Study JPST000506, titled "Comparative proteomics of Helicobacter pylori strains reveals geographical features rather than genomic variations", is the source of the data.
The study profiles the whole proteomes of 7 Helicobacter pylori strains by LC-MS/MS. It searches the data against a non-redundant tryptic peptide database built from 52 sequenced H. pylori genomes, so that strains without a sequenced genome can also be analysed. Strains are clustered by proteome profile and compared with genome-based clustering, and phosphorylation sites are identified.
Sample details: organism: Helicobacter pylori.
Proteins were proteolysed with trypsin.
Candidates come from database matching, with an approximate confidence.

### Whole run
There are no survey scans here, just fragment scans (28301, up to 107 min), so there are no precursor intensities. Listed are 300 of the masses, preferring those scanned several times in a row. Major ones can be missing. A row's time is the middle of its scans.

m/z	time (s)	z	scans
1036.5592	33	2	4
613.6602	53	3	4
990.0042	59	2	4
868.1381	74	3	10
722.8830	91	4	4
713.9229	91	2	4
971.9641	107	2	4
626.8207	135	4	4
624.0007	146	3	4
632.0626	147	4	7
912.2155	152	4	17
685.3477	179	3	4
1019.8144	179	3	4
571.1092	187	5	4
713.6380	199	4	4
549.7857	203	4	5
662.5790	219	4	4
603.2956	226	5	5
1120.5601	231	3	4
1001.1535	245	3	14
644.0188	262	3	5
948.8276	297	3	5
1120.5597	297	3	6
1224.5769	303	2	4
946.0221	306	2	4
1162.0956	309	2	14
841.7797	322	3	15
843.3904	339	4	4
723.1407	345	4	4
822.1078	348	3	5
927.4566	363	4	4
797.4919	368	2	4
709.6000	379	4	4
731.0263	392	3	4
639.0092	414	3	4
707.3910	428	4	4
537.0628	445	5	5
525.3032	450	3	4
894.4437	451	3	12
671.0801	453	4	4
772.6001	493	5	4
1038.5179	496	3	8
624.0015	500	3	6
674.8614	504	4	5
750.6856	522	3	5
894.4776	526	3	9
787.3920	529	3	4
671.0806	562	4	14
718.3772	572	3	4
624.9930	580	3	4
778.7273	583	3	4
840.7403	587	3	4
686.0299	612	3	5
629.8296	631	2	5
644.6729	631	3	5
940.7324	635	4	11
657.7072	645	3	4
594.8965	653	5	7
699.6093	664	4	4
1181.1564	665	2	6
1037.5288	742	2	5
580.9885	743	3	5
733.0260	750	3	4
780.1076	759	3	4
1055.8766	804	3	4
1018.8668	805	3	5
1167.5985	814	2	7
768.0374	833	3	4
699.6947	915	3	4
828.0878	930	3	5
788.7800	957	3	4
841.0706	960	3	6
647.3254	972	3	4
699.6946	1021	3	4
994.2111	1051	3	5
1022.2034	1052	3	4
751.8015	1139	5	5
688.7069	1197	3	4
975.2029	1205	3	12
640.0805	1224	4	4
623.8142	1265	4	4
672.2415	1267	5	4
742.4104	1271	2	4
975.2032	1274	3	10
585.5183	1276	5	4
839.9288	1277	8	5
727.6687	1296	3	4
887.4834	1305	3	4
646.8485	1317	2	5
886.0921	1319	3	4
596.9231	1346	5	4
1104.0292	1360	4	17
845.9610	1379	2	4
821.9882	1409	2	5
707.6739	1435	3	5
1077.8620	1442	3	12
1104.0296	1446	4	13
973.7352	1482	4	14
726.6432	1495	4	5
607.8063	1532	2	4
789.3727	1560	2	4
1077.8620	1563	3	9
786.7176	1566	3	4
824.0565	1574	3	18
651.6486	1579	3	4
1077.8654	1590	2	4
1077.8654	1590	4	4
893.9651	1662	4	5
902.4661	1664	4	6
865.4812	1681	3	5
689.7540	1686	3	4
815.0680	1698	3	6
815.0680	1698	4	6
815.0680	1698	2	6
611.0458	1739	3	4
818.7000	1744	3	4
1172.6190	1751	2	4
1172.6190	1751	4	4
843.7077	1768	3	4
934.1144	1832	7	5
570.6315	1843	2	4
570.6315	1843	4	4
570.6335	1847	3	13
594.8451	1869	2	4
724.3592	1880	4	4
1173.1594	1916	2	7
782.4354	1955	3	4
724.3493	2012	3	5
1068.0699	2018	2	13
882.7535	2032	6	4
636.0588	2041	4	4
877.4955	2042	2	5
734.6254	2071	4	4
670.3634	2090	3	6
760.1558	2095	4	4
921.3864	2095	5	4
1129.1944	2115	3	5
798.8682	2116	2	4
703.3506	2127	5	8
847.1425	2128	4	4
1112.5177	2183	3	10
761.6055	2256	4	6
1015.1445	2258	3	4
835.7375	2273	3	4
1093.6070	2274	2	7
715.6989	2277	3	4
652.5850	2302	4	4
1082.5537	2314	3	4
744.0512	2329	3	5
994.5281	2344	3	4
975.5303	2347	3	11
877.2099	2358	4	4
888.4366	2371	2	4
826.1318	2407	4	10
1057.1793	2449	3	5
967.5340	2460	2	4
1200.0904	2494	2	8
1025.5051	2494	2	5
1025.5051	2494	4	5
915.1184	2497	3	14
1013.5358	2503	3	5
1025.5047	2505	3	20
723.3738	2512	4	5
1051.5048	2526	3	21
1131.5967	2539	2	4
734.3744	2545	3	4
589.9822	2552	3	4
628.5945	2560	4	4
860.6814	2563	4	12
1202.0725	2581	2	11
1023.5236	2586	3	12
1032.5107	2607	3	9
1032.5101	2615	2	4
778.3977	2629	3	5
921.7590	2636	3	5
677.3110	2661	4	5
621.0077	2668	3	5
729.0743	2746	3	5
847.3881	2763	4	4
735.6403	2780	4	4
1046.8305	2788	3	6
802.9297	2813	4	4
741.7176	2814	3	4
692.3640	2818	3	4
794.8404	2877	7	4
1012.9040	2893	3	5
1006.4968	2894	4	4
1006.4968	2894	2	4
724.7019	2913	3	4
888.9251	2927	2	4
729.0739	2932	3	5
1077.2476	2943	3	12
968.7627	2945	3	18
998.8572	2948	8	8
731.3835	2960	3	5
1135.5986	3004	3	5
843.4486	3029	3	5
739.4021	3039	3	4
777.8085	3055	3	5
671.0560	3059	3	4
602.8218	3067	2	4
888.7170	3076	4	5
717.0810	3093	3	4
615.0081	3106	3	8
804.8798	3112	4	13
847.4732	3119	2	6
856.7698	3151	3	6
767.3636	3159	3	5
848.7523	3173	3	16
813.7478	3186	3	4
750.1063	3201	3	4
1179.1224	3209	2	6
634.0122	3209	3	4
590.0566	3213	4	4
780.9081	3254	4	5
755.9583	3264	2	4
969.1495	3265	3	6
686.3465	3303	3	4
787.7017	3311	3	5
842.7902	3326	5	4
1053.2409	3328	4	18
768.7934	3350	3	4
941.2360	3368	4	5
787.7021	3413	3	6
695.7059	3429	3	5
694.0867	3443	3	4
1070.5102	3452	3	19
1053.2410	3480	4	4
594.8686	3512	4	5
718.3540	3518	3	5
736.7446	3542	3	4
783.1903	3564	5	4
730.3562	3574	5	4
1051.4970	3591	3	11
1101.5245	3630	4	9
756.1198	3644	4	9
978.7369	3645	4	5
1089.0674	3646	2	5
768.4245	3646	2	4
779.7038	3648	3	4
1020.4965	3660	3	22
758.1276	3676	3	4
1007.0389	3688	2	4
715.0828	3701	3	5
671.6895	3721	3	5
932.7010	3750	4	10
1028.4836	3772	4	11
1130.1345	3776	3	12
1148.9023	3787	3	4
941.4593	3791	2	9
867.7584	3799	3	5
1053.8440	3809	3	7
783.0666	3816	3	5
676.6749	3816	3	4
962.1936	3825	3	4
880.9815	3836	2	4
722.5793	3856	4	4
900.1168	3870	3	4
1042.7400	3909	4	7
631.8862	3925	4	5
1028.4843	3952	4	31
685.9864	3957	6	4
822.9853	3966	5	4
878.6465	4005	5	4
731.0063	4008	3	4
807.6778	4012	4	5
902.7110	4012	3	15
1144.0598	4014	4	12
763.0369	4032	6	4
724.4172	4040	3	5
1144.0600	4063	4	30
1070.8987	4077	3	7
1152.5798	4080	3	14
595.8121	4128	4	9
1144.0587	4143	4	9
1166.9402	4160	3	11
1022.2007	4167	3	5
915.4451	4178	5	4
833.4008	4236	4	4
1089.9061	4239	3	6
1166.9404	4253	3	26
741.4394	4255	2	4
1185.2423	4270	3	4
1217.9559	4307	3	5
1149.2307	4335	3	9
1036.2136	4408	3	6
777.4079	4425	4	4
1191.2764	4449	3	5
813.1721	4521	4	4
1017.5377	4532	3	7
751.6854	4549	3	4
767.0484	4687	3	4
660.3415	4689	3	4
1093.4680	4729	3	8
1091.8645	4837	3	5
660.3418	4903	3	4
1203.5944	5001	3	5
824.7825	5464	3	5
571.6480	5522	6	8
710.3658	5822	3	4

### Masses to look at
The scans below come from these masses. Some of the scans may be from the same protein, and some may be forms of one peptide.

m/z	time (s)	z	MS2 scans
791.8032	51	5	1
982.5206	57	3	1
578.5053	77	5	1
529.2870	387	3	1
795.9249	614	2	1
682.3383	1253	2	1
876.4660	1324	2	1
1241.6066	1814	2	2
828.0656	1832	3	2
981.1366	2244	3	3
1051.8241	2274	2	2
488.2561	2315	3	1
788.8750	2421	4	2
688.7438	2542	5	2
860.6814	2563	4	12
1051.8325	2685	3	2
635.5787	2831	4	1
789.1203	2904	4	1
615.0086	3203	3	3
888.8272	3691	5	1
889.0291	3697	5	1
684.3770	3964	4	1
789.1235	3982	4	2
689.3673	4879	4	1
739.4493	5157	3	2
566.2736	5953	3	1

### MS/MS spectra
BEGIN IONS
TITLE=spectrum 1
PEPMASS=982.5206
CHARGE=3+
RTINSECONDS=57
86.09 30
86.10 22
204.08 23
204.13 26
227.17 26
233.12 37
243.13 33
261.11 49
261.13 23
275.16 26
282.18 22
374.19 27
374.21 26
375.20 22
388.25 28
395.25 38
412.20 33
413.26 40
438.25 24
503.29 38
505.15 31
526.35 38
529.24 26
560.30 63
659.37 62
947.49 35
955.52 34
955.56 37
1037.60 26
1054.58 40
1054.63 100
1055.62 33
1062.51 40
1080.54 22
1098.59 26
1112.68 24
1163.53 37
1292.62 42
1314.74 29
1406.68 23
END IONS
Putative peptide: VVTLIGKDEVPYLILETDC(cam)QVGD(cam)IAK, 0.25; else VVTLIGKDEVPYLILETDC(cam)QVGDIAK(cam), 0.05; else another sequence or form, 0.70
The doubt is over which residue is modified.
Assignments for the first candidate: {"b3-H2O": 282.18, "internal-PYL": 374.21, "y4": 503.29, "b5": 526.35, "y5": 560.30, "y6": 659.37, "y8": 947.49, "b9": 955.56, "b10-NH3": 1037.60, "b10": 1054.63, "y9": 1062.51, "y10": 1163.53, "b12": 1314.74}

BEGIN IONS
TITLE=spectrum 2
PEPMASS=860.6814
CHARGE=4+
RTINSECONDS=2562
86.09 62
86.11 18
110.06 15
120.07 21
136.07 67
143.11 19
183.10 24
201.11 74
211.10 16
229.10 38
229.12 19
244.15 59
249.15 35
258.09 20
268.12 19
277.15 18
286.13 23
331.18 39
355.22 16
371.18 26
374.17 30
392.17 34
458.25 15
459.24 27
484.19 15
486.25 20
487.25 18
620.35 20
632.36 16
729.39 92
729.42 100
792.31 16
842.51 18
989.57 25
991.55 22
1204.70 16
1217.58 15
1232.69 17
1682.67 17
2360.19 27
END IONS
Putative peptide: EVYIAGILQHIEEAGIHSGDSAC(cam)FIPSTLSPK, 0.60; else another sequence or form, 0.40
Assignments: {"b2": 229.12, "b3-H2O": 374.17, "b3": 392.17, "b4-H2O": 487.25, "y6": 632.36, "y7": 729.42, "y8": 842.51, "y9": 989.57, "b23-NH3 2+": 1217.58}

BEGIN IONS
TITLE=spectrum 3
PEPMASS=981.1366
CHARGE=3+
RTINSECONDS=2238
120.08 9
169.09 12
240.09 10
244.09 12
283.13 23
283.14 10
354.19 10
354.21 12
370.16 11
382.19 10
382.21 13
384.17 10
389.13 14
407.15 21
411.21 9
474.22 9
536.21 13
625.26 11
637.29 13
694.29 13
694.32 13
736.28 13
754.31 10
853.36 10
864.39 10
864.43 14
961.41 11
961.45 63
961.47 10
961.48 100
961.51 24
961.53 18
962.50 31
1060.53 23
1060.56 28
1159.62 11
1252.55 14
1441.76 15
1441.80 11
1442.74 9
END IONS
Putative peptide: ENYFAEVEQAAFTPANVVPGIGYSPDR, 0.90
Assignments: {"immonium F": 120.08, "internal-PAN": 283.14, "internal-PANV": 382.21, "b3": 407.15, "b4-H2O": 536.21, "b5": 625.26, "y5": 637.29, "y6": 694.32, "b6-H2O": 736.28, "b6": 754.31, "b7": 853.36, "y8": 864.43, "y9": 961.48, "y10": 1060.53, "y11": 1159.62, "b11": 1252.55, "y14": 1441.76}

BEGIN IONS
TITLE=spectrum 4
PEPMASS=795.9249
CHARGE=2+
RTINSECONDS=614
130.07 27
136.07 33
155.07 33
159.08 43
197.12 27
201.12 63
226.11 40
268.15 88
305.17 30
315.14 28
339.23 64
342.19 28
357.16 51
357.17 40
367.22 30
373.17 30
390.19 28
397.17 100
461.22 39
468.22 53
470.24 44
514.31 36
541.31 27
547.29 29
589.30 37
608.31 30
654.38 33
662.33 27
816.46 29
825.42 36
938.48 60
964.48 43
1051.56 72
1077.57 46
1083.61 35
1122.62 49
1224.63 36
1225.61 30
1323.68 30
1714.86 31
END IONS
Putative peptide: PGLVFIENIFANEK, 0.90
Assignments: {"y3-NH3": 373.17, "b5": 514.31, "y5": 608.31, "y8": 964.48, "y9": 1077.57, "y10": 1224.63}

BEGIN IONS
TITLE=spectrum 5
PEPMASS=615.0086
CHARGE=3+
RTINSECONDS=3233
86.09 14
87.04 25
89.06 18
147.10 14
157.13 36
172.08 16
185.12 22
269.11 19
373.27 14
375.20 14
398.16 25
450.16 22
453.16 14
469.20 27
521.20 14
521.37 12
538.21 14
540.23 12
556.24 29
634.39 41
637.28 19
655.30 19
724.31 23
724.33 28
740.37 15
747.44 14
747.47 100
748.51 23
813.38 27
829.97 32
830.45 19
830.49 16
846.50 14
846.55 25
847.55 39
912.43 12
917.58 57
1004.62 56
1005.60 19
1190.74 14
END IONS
Putative peptide: AIPGNEASVSAVLNFLIK, 0.90
Assignments: {"internal-LNF": 375.20, "internal-PGNEAS": 556.24, "y5": 634.39, "b8": 740.37, "y6": 747.47, "y16 2+": 829.97, "y7": 846.55, "y8": 917.58, "y9": 1004.62}

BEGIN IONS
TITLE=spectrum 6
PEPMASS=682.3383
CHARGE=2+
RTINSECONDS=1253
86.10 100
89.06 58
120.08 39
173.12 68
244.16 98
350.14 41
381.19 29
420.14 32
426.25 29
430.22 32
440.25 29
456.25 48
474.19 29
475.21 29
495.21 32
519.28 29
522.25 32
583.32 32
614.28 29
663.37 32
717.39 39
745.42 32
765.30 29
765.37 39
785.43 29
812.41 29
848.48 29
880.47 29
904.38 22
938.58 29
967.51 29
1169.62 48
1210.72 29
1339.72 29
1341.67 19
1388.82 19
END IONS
Putative peptide: none found

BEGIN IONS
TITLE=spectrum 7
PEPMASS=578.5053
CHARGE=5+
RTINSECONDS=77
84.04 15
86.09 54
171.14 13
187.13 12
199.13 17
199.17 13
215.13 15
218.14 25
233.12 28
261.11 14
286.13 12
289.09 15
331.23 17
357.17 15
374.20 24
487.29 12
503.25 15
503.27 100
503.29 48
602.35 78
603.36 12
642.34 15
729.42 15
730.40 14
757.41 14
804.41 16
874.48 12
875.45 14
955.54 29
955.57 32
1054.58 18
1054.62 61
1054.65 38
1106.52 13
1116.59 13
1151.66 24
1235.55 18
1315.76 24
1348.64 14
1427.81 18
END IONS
Putative peptide: VVTLIGKDEVPYLILETDC(cam)QVGDIAK, 0.90
Assignments: {"internal-PYLI": 487.29, "y5": 503.29, "y6": 602.35, "internal-PYLILE": 729.42, "y7": 730.40, "b9": 955.54, "b10": 1054.62, "y10": 1106.52, "b11": 1151.66, "y11": 1235.55, "y12": 1348.64, "b13": 1427.81}

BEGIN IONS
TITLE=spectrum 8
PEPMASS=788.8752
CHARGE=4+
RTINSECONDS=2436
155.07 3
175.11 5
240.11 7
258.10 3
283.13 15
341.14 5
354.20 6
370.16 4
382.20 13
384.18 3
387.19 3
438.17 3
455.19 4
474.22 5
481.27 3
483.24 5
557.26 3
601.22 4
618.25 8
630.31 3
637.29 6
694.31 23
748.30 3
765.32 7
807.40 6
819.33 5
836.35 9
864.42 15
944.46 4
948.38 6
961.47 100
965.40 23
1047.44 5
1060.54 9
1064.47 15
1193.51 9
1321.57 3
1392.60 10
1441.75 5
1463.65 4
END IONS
Relative to scan 3, this peptide measures about 211.08 Da heavier. The peaks in common include that scan's y5, y6, y8, y9, y10 and y14. Moved by the same mass: scan 3's b3 to 618.25 (b5 here), b5 to 836.35 (b7 here), b6 to 965.40 (b8 here), b7 to 1064.47 (b9 here), b11 to 1463.65 (b13 here).
Putative peptide: NPENYFAEVEQAAFTPANVVPGIGYSPDR, 0.99
Assignments: {"b4": 455.19, "y4": 474.22, "b5-NH3": 601.22, "b5": 618.25, "y5": 637.29, "y6": 694.31, "b6-NH3": 748.30, "b6": 765.32, "y7": 807.40, "b7-NH3": 819.33, "b7": 836.35, "y8": 864.42, "y9-NH3": 944.46, "b8-NH3": 948.38, "y9": 961.47, "b8": 965.40, "b9-NH3": 1047.44, "y10": 1060.54, "b9": 1064.47, "b10": 1193.51, "b11": 1321.57, "b12": 1392.60, "y14": 1441.75, "b13": 1463.65}

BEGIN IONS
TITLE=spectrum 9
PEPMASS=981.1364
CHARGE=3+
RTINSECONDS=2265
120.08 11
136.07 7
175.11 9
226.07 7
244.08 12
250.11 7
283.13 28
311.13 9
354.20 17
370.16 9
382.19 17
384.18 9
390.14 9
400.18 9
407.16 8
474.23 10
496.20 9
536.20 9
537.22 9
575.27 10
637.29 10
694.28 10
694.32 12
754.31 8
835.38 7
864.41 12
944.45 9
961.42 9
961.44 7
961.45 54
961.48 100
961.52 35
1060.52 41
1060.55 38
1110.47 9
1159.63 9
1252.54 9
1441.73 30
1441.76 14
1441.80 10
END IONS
Same precursor as scan 3 and at about the same time. Recurring here: that scan's b3, b6, b11, y5, y6, y9, y10 and y11.
Putative peptide: ENYFAEVEQAAFTPANVVPGIGYSPDR, 0.90
Assignments: {"b3-NH3": 390.14, "b3": 407.16, "y4": 474.23, "y5": 637.29, "y6": 694.32, "b6": 754.31, "y8": 864.41, "y9-NH3": 944.45, "y9": 961.48, "y10": 1060.55, "b9": 1110.47, "y11": 1159.63, "b11": 1252.54, "y14": 1441.73}

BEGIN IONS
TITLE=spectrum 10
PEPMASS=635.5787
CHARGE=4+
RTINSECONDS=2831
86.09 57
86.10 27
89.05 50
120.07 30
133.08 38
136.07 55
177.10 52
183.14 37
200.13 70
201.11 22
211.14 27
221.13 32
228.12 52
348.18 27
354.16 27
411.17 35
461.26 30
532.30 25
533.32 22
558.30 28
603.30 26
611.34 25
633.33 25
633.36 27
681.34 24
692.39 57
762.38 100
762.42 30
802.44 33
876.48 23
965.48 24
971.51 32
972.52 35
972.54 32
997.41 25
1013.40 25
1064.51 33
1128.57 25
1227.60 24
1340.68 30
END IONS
Putative peptide: NIIDFFNKPMLAYPIETALNSK, 0.90
Assignments: {"y3": 348.18, "y4": 461.26, "y5": 532.30, "b5": 603.30, "y7": 762.38, "y9": 972.52}

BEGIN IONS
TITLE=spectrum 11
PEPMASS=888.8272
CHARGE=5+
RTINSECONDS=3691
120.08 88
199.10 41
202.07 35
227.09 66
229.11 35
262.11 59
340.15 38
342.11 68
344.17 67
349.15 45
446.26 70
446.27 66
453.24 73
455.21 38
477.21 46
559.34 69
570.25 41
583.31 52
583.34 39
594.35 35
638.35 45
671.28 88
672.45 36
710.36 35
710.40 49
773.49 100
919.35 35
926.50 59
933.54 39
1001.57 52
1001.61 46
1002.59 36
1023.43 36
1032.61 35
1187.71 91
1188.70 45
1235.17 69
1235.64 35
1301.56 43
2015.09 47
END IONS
Putative peptide: FSQNSQGFSGFNFSNFAHEDLDM(ox)TTTLNVSVLDTLLGNKK, 0.60; else another sequence or form, 0.40
Assignments: {"immonium F": 120.08, "y4": 446.27, "b4": 477.21, "y11 2+": 594.35, "y6": 672.45, "y7": 773.49, "y9": 1001.61, "b10-NH3": 1023.43, "y11": 1187.71, "b12": 1301.56}

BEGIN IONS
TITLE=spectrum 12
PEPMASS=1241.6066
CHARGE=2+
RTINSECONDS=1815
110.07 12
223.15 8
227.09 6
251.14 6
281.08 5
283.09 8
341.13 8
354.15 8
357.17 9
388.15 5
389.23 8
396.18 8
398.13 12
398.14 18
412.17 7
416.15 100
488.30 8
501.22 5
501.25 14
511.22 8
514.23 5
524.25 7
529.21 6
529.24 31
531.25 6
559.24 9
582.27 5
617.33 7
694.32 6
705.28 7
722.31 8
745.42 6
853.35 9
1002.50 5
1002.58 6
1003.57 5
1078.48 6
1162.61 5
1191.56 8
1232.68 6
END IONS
Putative peptide: YDHIPENAFYMVGSIQEVLEK, 0.90
Assignments: {"b3-H2O": 398.14, "b3": 416.15, "y4": 488.30, "a4": 501.25, "b4-H2O": 511.22, "b4": 529.24, "internal-PENAFY": 722.31, "y6": 745.42, "y11": 1232.68}

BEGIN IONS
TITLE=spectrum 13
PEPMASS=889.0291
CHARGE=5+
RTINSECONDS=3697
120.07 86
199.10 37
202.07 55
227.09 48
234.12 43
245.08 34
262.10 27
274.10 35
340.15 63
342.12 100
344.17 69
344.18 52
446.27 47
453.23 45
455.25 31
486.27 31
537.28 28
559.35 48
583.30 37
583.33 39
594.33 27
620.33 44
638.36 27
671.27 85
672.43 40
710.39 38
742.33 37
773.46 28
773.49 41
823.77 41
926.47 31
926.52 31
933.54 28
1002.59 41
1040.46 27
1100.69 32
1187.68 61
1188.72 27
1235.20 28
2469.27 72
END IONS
Putative peptide: FSQNSQGFSGFNFSNFAHEDLDM(ox)TTTLNVSVLDTLLGNKK picked at isotope +1, 0.35; else FSQN(deam)SQGFSGFNFSNFAHEDLDM(ox)TTTLNVSVLDTLLGNKK, 0.05; else FSQNSQGFSGFN(deam)FSNFAHEDLDM(ox)TTTLNVSVLDTLLGNKK, 0.05; else FSQNSQGFSGFNFSN(deam)FAHEDLDM(ox)TTTLNVSVLDTLLGNKK, 0.05; else another sequence or form, 0.50
A deamidated peptide is hard to tell from a heavier isotope of the unmodified one.
Assignments for the first candidate: {"y4": 446.27, "y5": 559.35, "y6": 672.43, "y7": 773.49, "y11": 1187.68}

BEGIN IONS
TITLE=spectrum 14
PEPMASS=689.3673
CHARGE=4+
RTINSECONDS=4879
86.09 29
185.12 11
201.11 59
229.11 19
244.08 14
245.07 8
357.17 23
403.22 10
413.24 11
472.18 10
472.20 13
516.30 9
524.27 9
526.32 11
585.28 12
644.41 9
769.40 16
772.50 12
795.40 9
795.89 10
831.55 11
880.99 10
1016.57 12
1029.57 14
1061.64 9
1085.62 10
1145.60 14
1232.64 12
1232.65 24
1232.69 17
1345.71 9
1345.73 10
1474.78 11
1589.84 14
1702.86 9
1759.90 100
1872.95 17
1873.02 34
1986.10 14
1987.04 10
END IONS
Putative peptide: DLQDIIAILGLDELSEEDKKIVER, 0.99
Assignments: {"y3": 403.22, "internal-DIIA": 413.24, "b4": 472.20, "b5": 585.28, "y5": 644.41, "b7": 769.40, "y6": 772.50, "y13 2+": 795.40, "y8": 1016.57, "y9": 1145.60, "y10": 1232.65, "y11": 1345.73, "y12": 1474.78, "y14": 1702.86, "y15": 1759.90, "y16": 1873.02, "y17": 1986.10}

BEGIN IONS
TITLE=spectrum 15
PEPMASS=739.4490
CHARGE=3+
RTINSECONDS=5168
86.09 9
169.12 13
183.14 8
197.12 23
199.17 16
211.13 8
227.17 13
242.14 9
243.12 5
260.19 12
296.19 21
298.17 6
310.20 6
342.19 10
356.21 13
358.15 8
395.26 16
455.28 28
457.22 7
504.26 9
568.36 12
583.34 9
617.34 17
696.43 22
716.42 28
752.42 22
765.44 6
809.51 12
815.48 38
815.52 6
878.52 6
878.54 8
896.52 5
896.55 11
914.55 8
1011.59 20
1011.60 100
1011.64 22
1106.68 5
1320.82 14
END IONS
Putative peptide: IIEVLQISPIVPVVVIEDIK, 0.99
Assignments: {"b4": 455.28, "y4": 504.26, "b5": 568.36, "y5": 617.34, "b6": 696.43, "y6": 716.42, "b7": 809.51, "y7": 815.48, "b8-H2O": 878.54, "b8": 896.55, "y8": 914.55, "y9": 1011.60, "b10": 1106.68, "y12": 1320.82}

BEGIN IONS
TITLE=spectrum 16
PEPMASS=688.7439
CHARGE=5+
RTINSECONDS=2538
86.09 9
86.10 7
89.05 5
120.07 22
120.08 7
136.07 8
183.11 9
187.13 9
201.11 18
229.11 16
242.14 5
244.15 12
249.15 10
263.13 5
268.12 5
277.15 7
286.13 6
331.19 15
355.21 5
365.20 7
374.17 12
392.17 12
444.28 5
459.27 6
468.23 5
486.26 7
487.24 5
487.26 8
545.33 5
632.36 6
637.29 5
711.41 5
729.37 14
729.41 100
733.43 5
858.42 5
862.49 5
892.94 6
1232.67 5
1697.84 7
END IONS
Putative peptide: EVYIAGILQHIEEAGIHSGDSAC(cam)FIPSTLSPK, 0.60; else another sequence or form, 0.40
Assignments: {"immonium F": 120.08, "immonium Y": 136.07, "y7 2+": 365.20, "b3-H2O": 374.17, "b3": 392.17, "y4": 444.28, "b4-H2O": 487.26, "y5": 545.33, "y6": 632.36, "y7-H2O": 711.41, "y7": 729.41}

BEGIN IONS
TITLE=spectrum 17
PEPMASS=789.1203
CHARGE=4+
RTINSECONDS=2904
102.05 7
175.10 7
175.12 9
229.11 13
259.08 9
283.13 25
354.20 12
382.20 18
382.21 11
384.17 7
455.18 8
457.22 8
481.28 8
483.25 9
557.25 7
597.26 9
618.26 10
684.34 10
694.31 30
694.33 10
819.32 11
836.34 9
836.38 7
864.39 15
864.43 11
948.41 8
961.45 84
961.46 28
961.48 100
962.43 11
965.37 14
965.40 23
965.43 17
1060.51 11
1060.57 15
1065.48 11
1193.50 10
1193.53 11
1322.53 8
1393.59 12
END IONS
Putative peptide: NPENYFAEVEQ(deam)AAFTPANVVPGIGYSPDR, 0.35; else NPENYFAEVEQAAFTPANVVPGIGYSPDR picked at isotope +1, 0.35; else NPENYFAEVEQAAFTPAN(deam)VVPGIGYSPDR, 0.15
Assignments for the first candidate: {"y1": 175.12, "y4-NH3 2+": 229.11, "internal-PANVV": 481.28, "b5": 618.26, "y6": 694.31, "b7-NH3": 819.32, "y8": 864.43, "y9": 961.48, "b8": 965.40, "b10": 1193.50, "b11": 1322.53, "b12": 1393.59}

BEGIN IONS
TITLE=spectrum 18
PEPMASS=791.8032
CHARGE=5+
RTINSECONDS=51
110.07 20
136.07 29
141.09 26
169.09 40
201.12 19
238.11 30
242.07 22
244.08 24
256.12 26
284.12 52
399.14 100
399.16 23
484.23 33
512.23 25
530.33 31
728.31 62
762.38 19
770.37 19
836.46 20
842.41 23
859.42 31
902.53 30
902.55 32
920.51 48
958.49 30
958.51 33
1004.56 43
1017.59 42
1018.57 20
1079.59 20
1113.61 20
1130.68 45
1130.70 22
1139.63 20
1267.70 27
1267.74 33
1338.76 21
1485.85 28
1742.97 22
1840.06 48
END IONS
Putative peptide: N(deam)GSITSVQAVYVPADDLTDPAPASVFAHLDATTVLNRK, 0.80; else another sequence or form, 0.20
Assignments: {"y4": 530.33, "b8-H2O": 770.37, "y15 2+": 836.46, "b9": 859.42, "y8": 902.53, "y17 2+": 920.51, "b10": 958.49, "y19 2+": 1004.56, "y10-NH3": 1113.61, "y11": 1267.70, "y12": 1338.76, "y16": 1742.97}

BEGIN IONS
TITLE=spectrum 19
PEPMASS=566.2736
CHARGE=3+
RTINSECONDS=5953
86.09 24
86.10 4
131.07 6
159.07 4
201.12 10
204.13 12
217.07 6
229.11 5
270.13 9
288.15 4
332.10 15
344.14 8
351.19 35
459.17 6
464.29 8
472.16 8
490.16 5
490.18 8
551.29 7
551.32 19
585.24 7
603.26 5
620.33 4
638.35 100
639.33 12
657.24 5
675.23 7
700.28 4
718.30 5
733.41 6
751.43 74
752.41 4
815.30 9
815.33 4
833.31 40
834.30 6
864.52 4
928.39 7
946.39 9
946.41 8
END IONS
Putative peptide: GTSEDLDDILSSIFGK, 0.90
Assignments: {"y4": 464.29, "b5": 490.18, "y5": 551.32, "b6-H2O": 585.24, "b6": 603.26, "y6-H2O": 620.33, "y6": 638.35, "b7-H2O": 700.28, "b7": 718.30, "y7-H2O": 733.41, "y7": 751.43, "b8-H2O": 815.30, "b8": 833.31, "y8": 864.52, "b9-H2O": 928.39, "b9": 946.39}

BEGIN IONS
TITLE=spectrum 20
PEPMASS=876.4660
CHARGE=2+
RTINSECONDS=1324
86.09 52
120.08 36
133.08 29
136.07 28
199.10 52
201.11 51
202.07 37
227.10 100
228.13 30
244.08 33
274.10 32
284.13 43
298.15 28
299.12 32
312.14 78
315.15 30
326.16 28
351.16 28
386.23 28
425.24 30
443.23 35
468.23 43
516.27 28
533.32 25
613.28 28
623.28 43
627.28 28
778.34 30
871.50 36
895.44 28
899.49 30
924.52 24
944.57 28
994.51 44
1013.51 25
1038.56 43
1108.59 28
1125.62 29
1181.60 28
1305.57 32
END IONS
Putative peptide: not identified

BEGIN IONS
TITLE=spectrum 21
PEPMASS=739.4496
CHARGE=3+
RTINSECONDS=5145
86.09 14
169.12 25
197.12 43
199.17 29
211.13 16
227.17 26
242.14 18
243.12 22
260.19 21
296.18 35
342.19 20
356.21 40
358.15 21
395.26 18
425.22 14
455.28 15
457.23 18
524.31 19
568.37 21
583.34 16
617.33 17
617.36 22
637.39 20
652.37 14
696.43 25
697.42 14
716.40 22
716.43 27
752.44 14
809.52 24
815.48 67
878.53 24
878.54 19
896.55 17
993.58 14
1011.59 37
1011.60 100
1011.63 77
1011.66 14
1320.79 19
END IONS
Same precursor as scan 15 and at about the same time. Shared peaks include scan 15's b4, b5, b6, b7, b8, y6, y7 and y9.
Putative peptide: IIEVLQISPIVPVVVIEDIK, 0.99
Assignments: {"b4": 455.28, "internal-VIED": 457.23, "b5": 568.37, "y5": 617.36, "b6": 696.43, "y6": 716.43, "b7": 809.52, "y7": 815.48, "b8-H2O": 878.53, "b8": 896.55, "b9": 993.58, "y9": 1011.60}

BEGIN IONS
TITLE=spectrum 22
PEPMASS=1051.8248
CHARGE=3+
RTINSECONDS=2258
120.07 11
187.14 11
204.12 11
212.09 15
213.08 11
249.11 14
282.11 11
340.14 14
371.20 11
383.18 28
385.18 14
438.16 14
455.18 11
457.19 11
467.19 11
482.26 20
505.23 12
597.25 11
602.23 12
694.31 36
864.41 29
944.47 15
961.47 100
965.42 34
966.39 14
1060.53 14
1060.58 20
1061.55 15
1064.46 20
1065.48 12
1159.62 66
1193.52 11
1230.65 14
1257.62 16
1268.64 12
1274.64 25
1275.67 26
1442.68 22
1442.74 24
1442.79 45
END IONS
Against scan 8, this peptide measures about 0.98 Da heavier. Recurring here: scan 8's b8, b9, b10, y6, y8, y9 and y10. Moved by the same mass: that scan's y14 to 1442.74.
Putative peptide: NPENYFAEVEQAAFTPAN(deam)VVPGIGYSPDR, 0.90
Assignments: {"b4-NH3": 438.16, "internal-PAN(deam)VV": 482.26, "y6": 694.31, "y8": 864.41, "y9": 961.47, "b8": 965.42, "y10": 1060.53, "b9": 1064.46, "y11": 1159.62, "b10": 1193.52, "y12-NH3": 1257.62, "y24 2+": 1268.64, "y12": 1274.64, "y14": 1442.74}

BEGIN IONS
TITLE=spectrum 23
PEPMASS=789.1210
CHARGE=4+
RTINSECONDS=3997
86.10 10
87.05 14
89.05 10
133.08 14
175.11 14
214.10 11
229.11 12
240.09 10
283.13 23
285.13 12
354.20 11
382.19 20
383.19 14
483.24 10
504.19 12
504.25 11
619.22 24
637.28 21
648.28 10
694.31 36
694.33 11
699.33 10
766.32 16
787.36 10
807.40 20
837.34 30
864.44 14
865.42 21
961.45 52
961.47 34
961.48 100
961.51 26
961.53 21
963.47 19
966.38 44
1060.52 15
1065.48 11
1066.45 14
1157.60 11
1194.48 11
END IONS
Putative peptide: N(deam)PENYFAEVEQAAFTPANVVPGIGYSPDR, 0.45; else NPEN(deam)YFAEVEQAAFTPANVVPGIGYSPDR, 0.40; else another sequence or form, 0.15
The doubt is over which residue is modified.
Assignments for the first candidate: {"immonium L/I": 86.10, "y4-NH3 2+": 229.11, "y6": 694.31, "b6": 766.32, "y7": 807.40, "b7": 837.34, "y9": 961.48, "b8": 966.38, "y10": 1060.52, "b10": 1194.48}

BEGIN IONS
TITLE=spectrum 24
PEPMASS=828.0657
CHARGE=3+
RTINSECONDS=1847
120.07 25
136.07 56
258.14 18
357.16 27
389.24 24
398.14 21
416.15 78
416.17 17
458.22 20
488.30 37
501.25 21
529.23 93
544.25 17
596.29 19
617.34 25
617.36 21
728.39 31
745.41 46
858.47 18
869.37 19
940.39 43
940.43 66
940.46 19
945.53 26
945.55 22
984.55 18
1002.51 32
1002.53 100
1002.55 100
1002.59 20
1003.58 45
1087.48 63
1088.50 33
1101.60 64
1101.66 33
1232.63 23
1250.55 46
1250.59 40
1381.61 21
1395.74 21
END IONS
Same neutral mass as scan 12, at another charge. The peaks in common include that scan's b3, b4 and y6.
Putative peptide: YDHIPENAFYMVGSIQEVLEK, 0.99
Assignments: {"y2-H2O": 258.14, "y3": 389.24, "b3-H2O": 398.14, "b3": 416.15, "a4": 501.25, "b4": 529.23, "b9 2+": 544.25, "y5": 617.34, "y6-NH3": 728.39, "y6": 745.41, "b7": 869.37, "b8": 940.43, "y8": 945.53, "y9-H2O": 984.55, "y9": 1002.55, "b9": 1087.48, "y10": 1101.60, "y11": 1232.63, "b10": 1250.55, "b11": 1381.61, "y12": 1395.74}

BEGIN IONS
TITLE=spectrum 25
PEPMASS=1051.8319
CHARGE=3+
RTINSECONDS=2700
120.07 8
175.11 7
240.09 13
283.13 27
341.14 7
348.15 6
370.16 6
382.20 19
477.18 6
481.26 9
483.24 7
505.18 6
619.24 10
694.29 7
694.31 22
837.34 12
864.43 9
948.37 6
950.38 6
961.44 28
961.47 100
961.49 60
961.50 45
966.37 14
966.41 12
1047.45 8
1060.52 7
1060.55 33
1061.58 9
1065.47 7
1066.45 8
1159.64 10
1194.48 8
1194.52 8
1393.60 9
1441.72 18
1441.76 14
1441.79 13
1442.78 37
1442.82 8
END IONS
The same precursor as scan 22, but 7 min later. A modification may sit on another residue here, which would move the fragments between the two sites. Shared peaks include scan 22's y6, y8, y9 and y10.
Putative peptide: N(deam)PENYFAEVEQAAFTPANVVPGIGYSPDR, 0.60; else NPEN(deam)YFAEVEQAAFTPANVVPGIGYSPDR, 0.25; else another sequence or form, 0.15
The doubt is over which residue is modified.
Assignments for the first candidate: {"b5": 619.24, "y6": 694.31, "b7": 837.34, "y8": 864.43, "b8-H2O": 948.37, "y9": 961.47, "b8": 966.37, "b9-H2O": 1047.45, "y10": 1060.55, "b9": 1065.47, "b10": 1194.48, "b12": 1393.60, "y14": 1441.76}

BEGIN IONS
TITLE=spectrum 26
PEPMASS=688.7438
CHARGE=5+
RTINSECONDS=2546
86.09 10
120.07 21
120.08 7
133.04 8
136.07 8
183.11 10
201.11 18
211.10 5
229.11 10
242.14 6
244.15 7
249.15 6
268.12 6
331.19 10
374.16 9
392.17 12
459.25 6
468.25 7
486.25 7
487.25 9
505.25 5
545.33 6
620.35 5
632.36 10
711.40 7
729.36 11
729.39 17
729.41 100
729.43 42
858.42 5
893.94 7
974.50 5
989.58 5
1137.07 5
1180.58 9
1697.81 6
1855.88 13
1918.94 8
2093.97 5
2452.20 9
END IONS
Putative peptide: EVYIAGILQHIEEAGIHSGDSAC(cam)FIPSTLSPK, 0.60; else another sequence or form, 0.40
Assignments: {"immonium F": 120.08, "b2-H2O": 211.10, "y3": 331.19, "b3-H2O": 374.16, "b3": 392.17, "internal-PSTLS": 486.25, "b4-H2O": 487.25, "b4": 505.25, "y5": 545.33, "y6": 632.36, "y7-H2O": 711.40, "y7": 729.41, "y9": 989.58, "b22-H2O 2+": 1137.07, "y18-H2O": 1855.88}

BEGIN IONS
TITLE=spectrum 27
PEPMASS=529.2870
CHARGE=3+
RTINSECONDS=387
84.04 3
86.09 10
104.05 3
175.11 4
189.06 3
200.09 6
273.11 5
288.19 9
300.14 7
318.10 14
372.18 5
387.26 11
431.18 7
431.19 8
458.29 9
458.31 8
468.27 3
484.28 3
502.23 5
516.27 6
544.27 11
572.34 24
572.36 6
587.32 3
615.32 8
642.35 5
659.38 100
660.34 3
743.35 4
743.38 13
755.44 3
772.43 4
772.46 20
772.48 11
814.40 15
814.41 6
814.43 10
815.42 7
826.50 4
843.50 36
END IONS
Putative peptide: MGELIAQALSNAVLR, 0.99
Assignments: {"y3": 387.26, "b4": 431.19, "y4": 458.31, "b5": 544.27, "y5": 572.34, "a6": 587.32, "b6": 615.32, "y6-NH3": 642.35, "y6": 659.38, "b7": 743.38, "y7-NH3": 755.44, "y7": 772.46, "b8": 814.41, "y8": 843.50}

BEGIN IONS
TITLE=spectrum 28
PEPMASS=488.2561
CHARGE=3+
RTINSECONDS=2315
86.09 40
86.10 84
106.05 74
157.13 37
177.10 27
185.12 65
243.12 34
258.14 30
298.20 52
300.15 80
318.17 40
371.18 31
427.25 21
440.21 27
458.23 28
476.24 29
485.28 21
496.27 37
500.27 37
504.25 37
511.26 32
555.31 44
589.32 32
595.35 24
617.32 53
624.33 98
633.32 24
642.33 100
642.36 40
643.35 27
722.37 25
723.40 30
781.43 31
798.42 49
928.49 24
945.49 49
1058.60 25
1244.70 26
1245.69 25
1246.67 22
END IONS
Putative peptide: ALLEQSVGFLEGLS, 0.90
Assignments: {"immonium L/I": 86.10, "a2": 157.13, "y3-H2O": 258.14, "b3": 298.20, "internal-LEG": 300.15, "b4": 427.25, "y5-H2O": 500.27, "b5": 555.31, "b6-H2O": 624.33, "b6": 642.36, "y7": 722.37, "b7-H2O": 723.40, "b8": 798.42, "b9-NH3": 928.49, "b9": 945.49, "b10": 1058.60}

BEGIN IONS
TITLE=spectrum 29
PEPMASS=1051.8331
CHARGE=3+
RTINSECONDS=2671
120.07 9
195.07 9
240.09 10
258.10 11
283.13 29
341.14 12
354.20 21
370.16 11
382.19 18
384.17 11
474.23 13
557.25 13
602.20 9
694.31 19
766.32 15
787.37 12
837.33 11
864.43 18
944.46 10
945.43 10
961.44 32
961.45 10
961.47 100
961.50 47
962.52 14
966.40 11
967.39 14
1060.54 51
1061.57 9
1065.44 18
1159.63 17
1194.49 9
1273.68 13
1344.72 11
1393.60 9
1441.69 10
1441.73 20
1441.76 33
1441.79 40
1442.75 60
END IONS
The same precursor as scan 22, but 7 min later. A modification may sit on another residue here, which would move the fragments between the two sites. Recurring here: that scan's y6, y8, y9 and y10.
Putative peptide: NPEN(deam)YFAEVEQAAFTPANVVPGIGYSPDR, 0.65; else N(deam)PENYFAEVEQAAFTPANVVPGIGYSPDR, 0.20; else another sequence or form, 0.15
The doubt is over which residue is modified.
Assignments for the first candidate: {"b3": 341.14, "y4": 474.23, "y6": 694.31, "b7": 837.33, "y8": 864.43, "y9-NH3": 944.46, "y9": 961.47, "y10": 1060.54, "b9": 1065.44, "b10": 1194.49, "b12": 1393.60, "y14": 1441.73}

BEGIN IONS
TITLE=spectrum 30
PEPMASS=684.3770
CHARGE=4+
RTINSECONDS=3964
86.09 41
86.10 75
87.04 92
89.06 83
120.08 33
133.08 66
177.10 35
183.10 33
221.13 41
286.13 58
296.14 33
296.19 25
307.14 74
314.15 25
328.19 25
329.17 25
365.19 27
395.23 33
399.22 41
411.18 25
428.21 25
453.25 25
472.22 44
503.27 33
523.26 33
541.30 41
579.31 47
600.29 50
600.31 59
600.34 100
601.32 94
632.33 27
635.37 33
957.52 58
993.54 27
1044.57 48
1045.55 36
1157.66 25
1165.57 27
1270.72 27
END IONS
Putative peptide: EALNIAQNLGLDLVLISASAKPPVC(cam)K, 0.90
Assignments: {"immonium L/I": 86.10, "y2": 307.14, "internal-AQN": 314.15, "internal-DLV": 328.19, "internal-LGLD": 399.22, "b4-NH3": 411.18, "b4": 428.21, "y4": 503.27, "b5": 541.30, "y5": 600.31, "y9": 957.52, "y12": 1270.72}

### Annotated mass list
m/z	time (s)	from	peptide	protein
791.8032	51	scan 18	N(deam)GSITSVQAVYVPADDLTDPAPASVFAHLDATTVLNRK (uncertain)	atpD, if the peptide is right
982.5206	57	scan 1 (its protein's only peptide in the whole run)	VVTLIGKDEVPYLILETDC(cam)QVGD(cam)IAK (only a guess)	Uncharacterized protein (A0AAE7TRD6), if the peptide is right (rests on one peptide)
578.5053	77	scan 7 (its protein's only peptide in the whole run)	VVTLIGKDEVPYLILETDC(cam)QVGDIAK	Uncharacterized protein (A0AAE7TRD6) (rests on one peptide)
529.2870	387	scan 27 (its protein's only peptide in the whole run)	MGELIAQALSNAVLR	a variant or close relative of Polyprenyl synthetase (A0A518YG99) (rests on one peptide)
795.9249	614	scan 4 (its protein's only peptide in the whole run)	PGLVFIENIFANEK	porG (rests on one peptide)
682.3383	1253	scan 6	unknown	-
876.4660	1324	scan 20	unknown	-
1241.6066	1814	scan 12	YDHIPENAFYMVGSIQEVLEK	atpD
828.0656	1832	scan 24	YDHIPENAFYMVGSIQEVLEK	atpD
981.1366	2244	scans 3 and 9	ENYFAEVEQAAFTPANVVPGIGYSPDR	a variant or close relative of katA
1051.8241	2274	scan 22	NPENYFAEVEQAAFTPAN(deam)VVPGIGYSPDR	a variant or close relative of katA
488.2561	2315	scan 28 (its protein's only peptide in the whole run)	ALLEQSVGFLEGLS	Aminodeoxychorismate/anthranilate synthase component II (A0A2A6WNI2) (rests on one peptide)
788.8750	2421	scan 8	NPENYFAEVEQAAFTPANVVPGIGYSPDR	a variant or close relative of katA
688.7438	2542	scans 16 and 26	EVYIAGILQHIEEAGIHSGDSAC(cam)FIPSTLSPK (uncertain)	carB, if the peptide is right
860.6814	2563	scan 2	EVYIAGILQHIEEAGIHSGDSAC(cam)FIPSTLSPK (uncertain)	carB, if the peptide is right
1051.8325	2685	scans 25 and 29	NPEN(deam)YFAEVEQAAFTPANVVPGIGYSPDR (site uncertain)	a variant or close relative of katA
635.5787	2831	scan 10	NIIDFFNKPMLAYPIETALNSK	a variant or close relative of Pseudaminic acid cytidylyltransferase (A0AAX0RIL1)
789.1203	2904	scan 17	NPENYFAEVEQ(deam)AAFTPANVVPGIGYSPDR (modification uncertain)	a variant or close relative of katA
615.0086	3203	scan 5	AIPGNEASVSAVLNFLIK	rnj
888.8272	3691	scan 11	FSQNSQGFSGFNFSNFAHEDLDM(ox)TTTLNVSVLDTLLGNKK (uncertain)	DnaJ domain-containing protein (A0AAE7P6F6), if the peptide is right
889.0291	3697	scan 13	FSQNSQGFSGFNFSNFAHEDLDM(ox)TTTLNVSVLDTLLGNKK picked at isotope +1 (only a guess)	DnaJ domain-containing protein (A0AAE7P6F6), if the peptide is right
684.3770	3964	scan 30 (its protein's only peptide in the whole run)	EALNIAQNLGLDLVLISASAKPPVC(cam)K	a variant or close relative of infC (rests on one peptide)
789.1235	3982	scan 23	N(deam)PENYFAEVEQAAFTPANVVPGIGYSPDR (site uncertain)	a variant or close relative of katA
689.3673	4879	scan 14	DLQDIIAILGLDELSEEDKKIVER	a variant or close relative of atpD
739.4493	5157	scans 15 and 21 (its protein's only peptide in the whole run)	IIEVLQISPIVPVVVIEDIK	2-dehydro-3-deoxy-phosphogluconate aldolase (A0AB37UYU1) (rests on one peptide)
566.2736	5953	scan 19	GTSEDLDDILSSIFGK	-

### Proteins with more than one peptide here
- Scans 3, 8, 9, 17, 22, 23, 25 and 29: 2 peptides of Catalase (katA, P77872) or of its close relatives.
- Scans 12, 14 and 24: 2 peptides of ATP synthase subunit beta (atpD, P55988) or of its close relatives. Scan 18 may belong here too.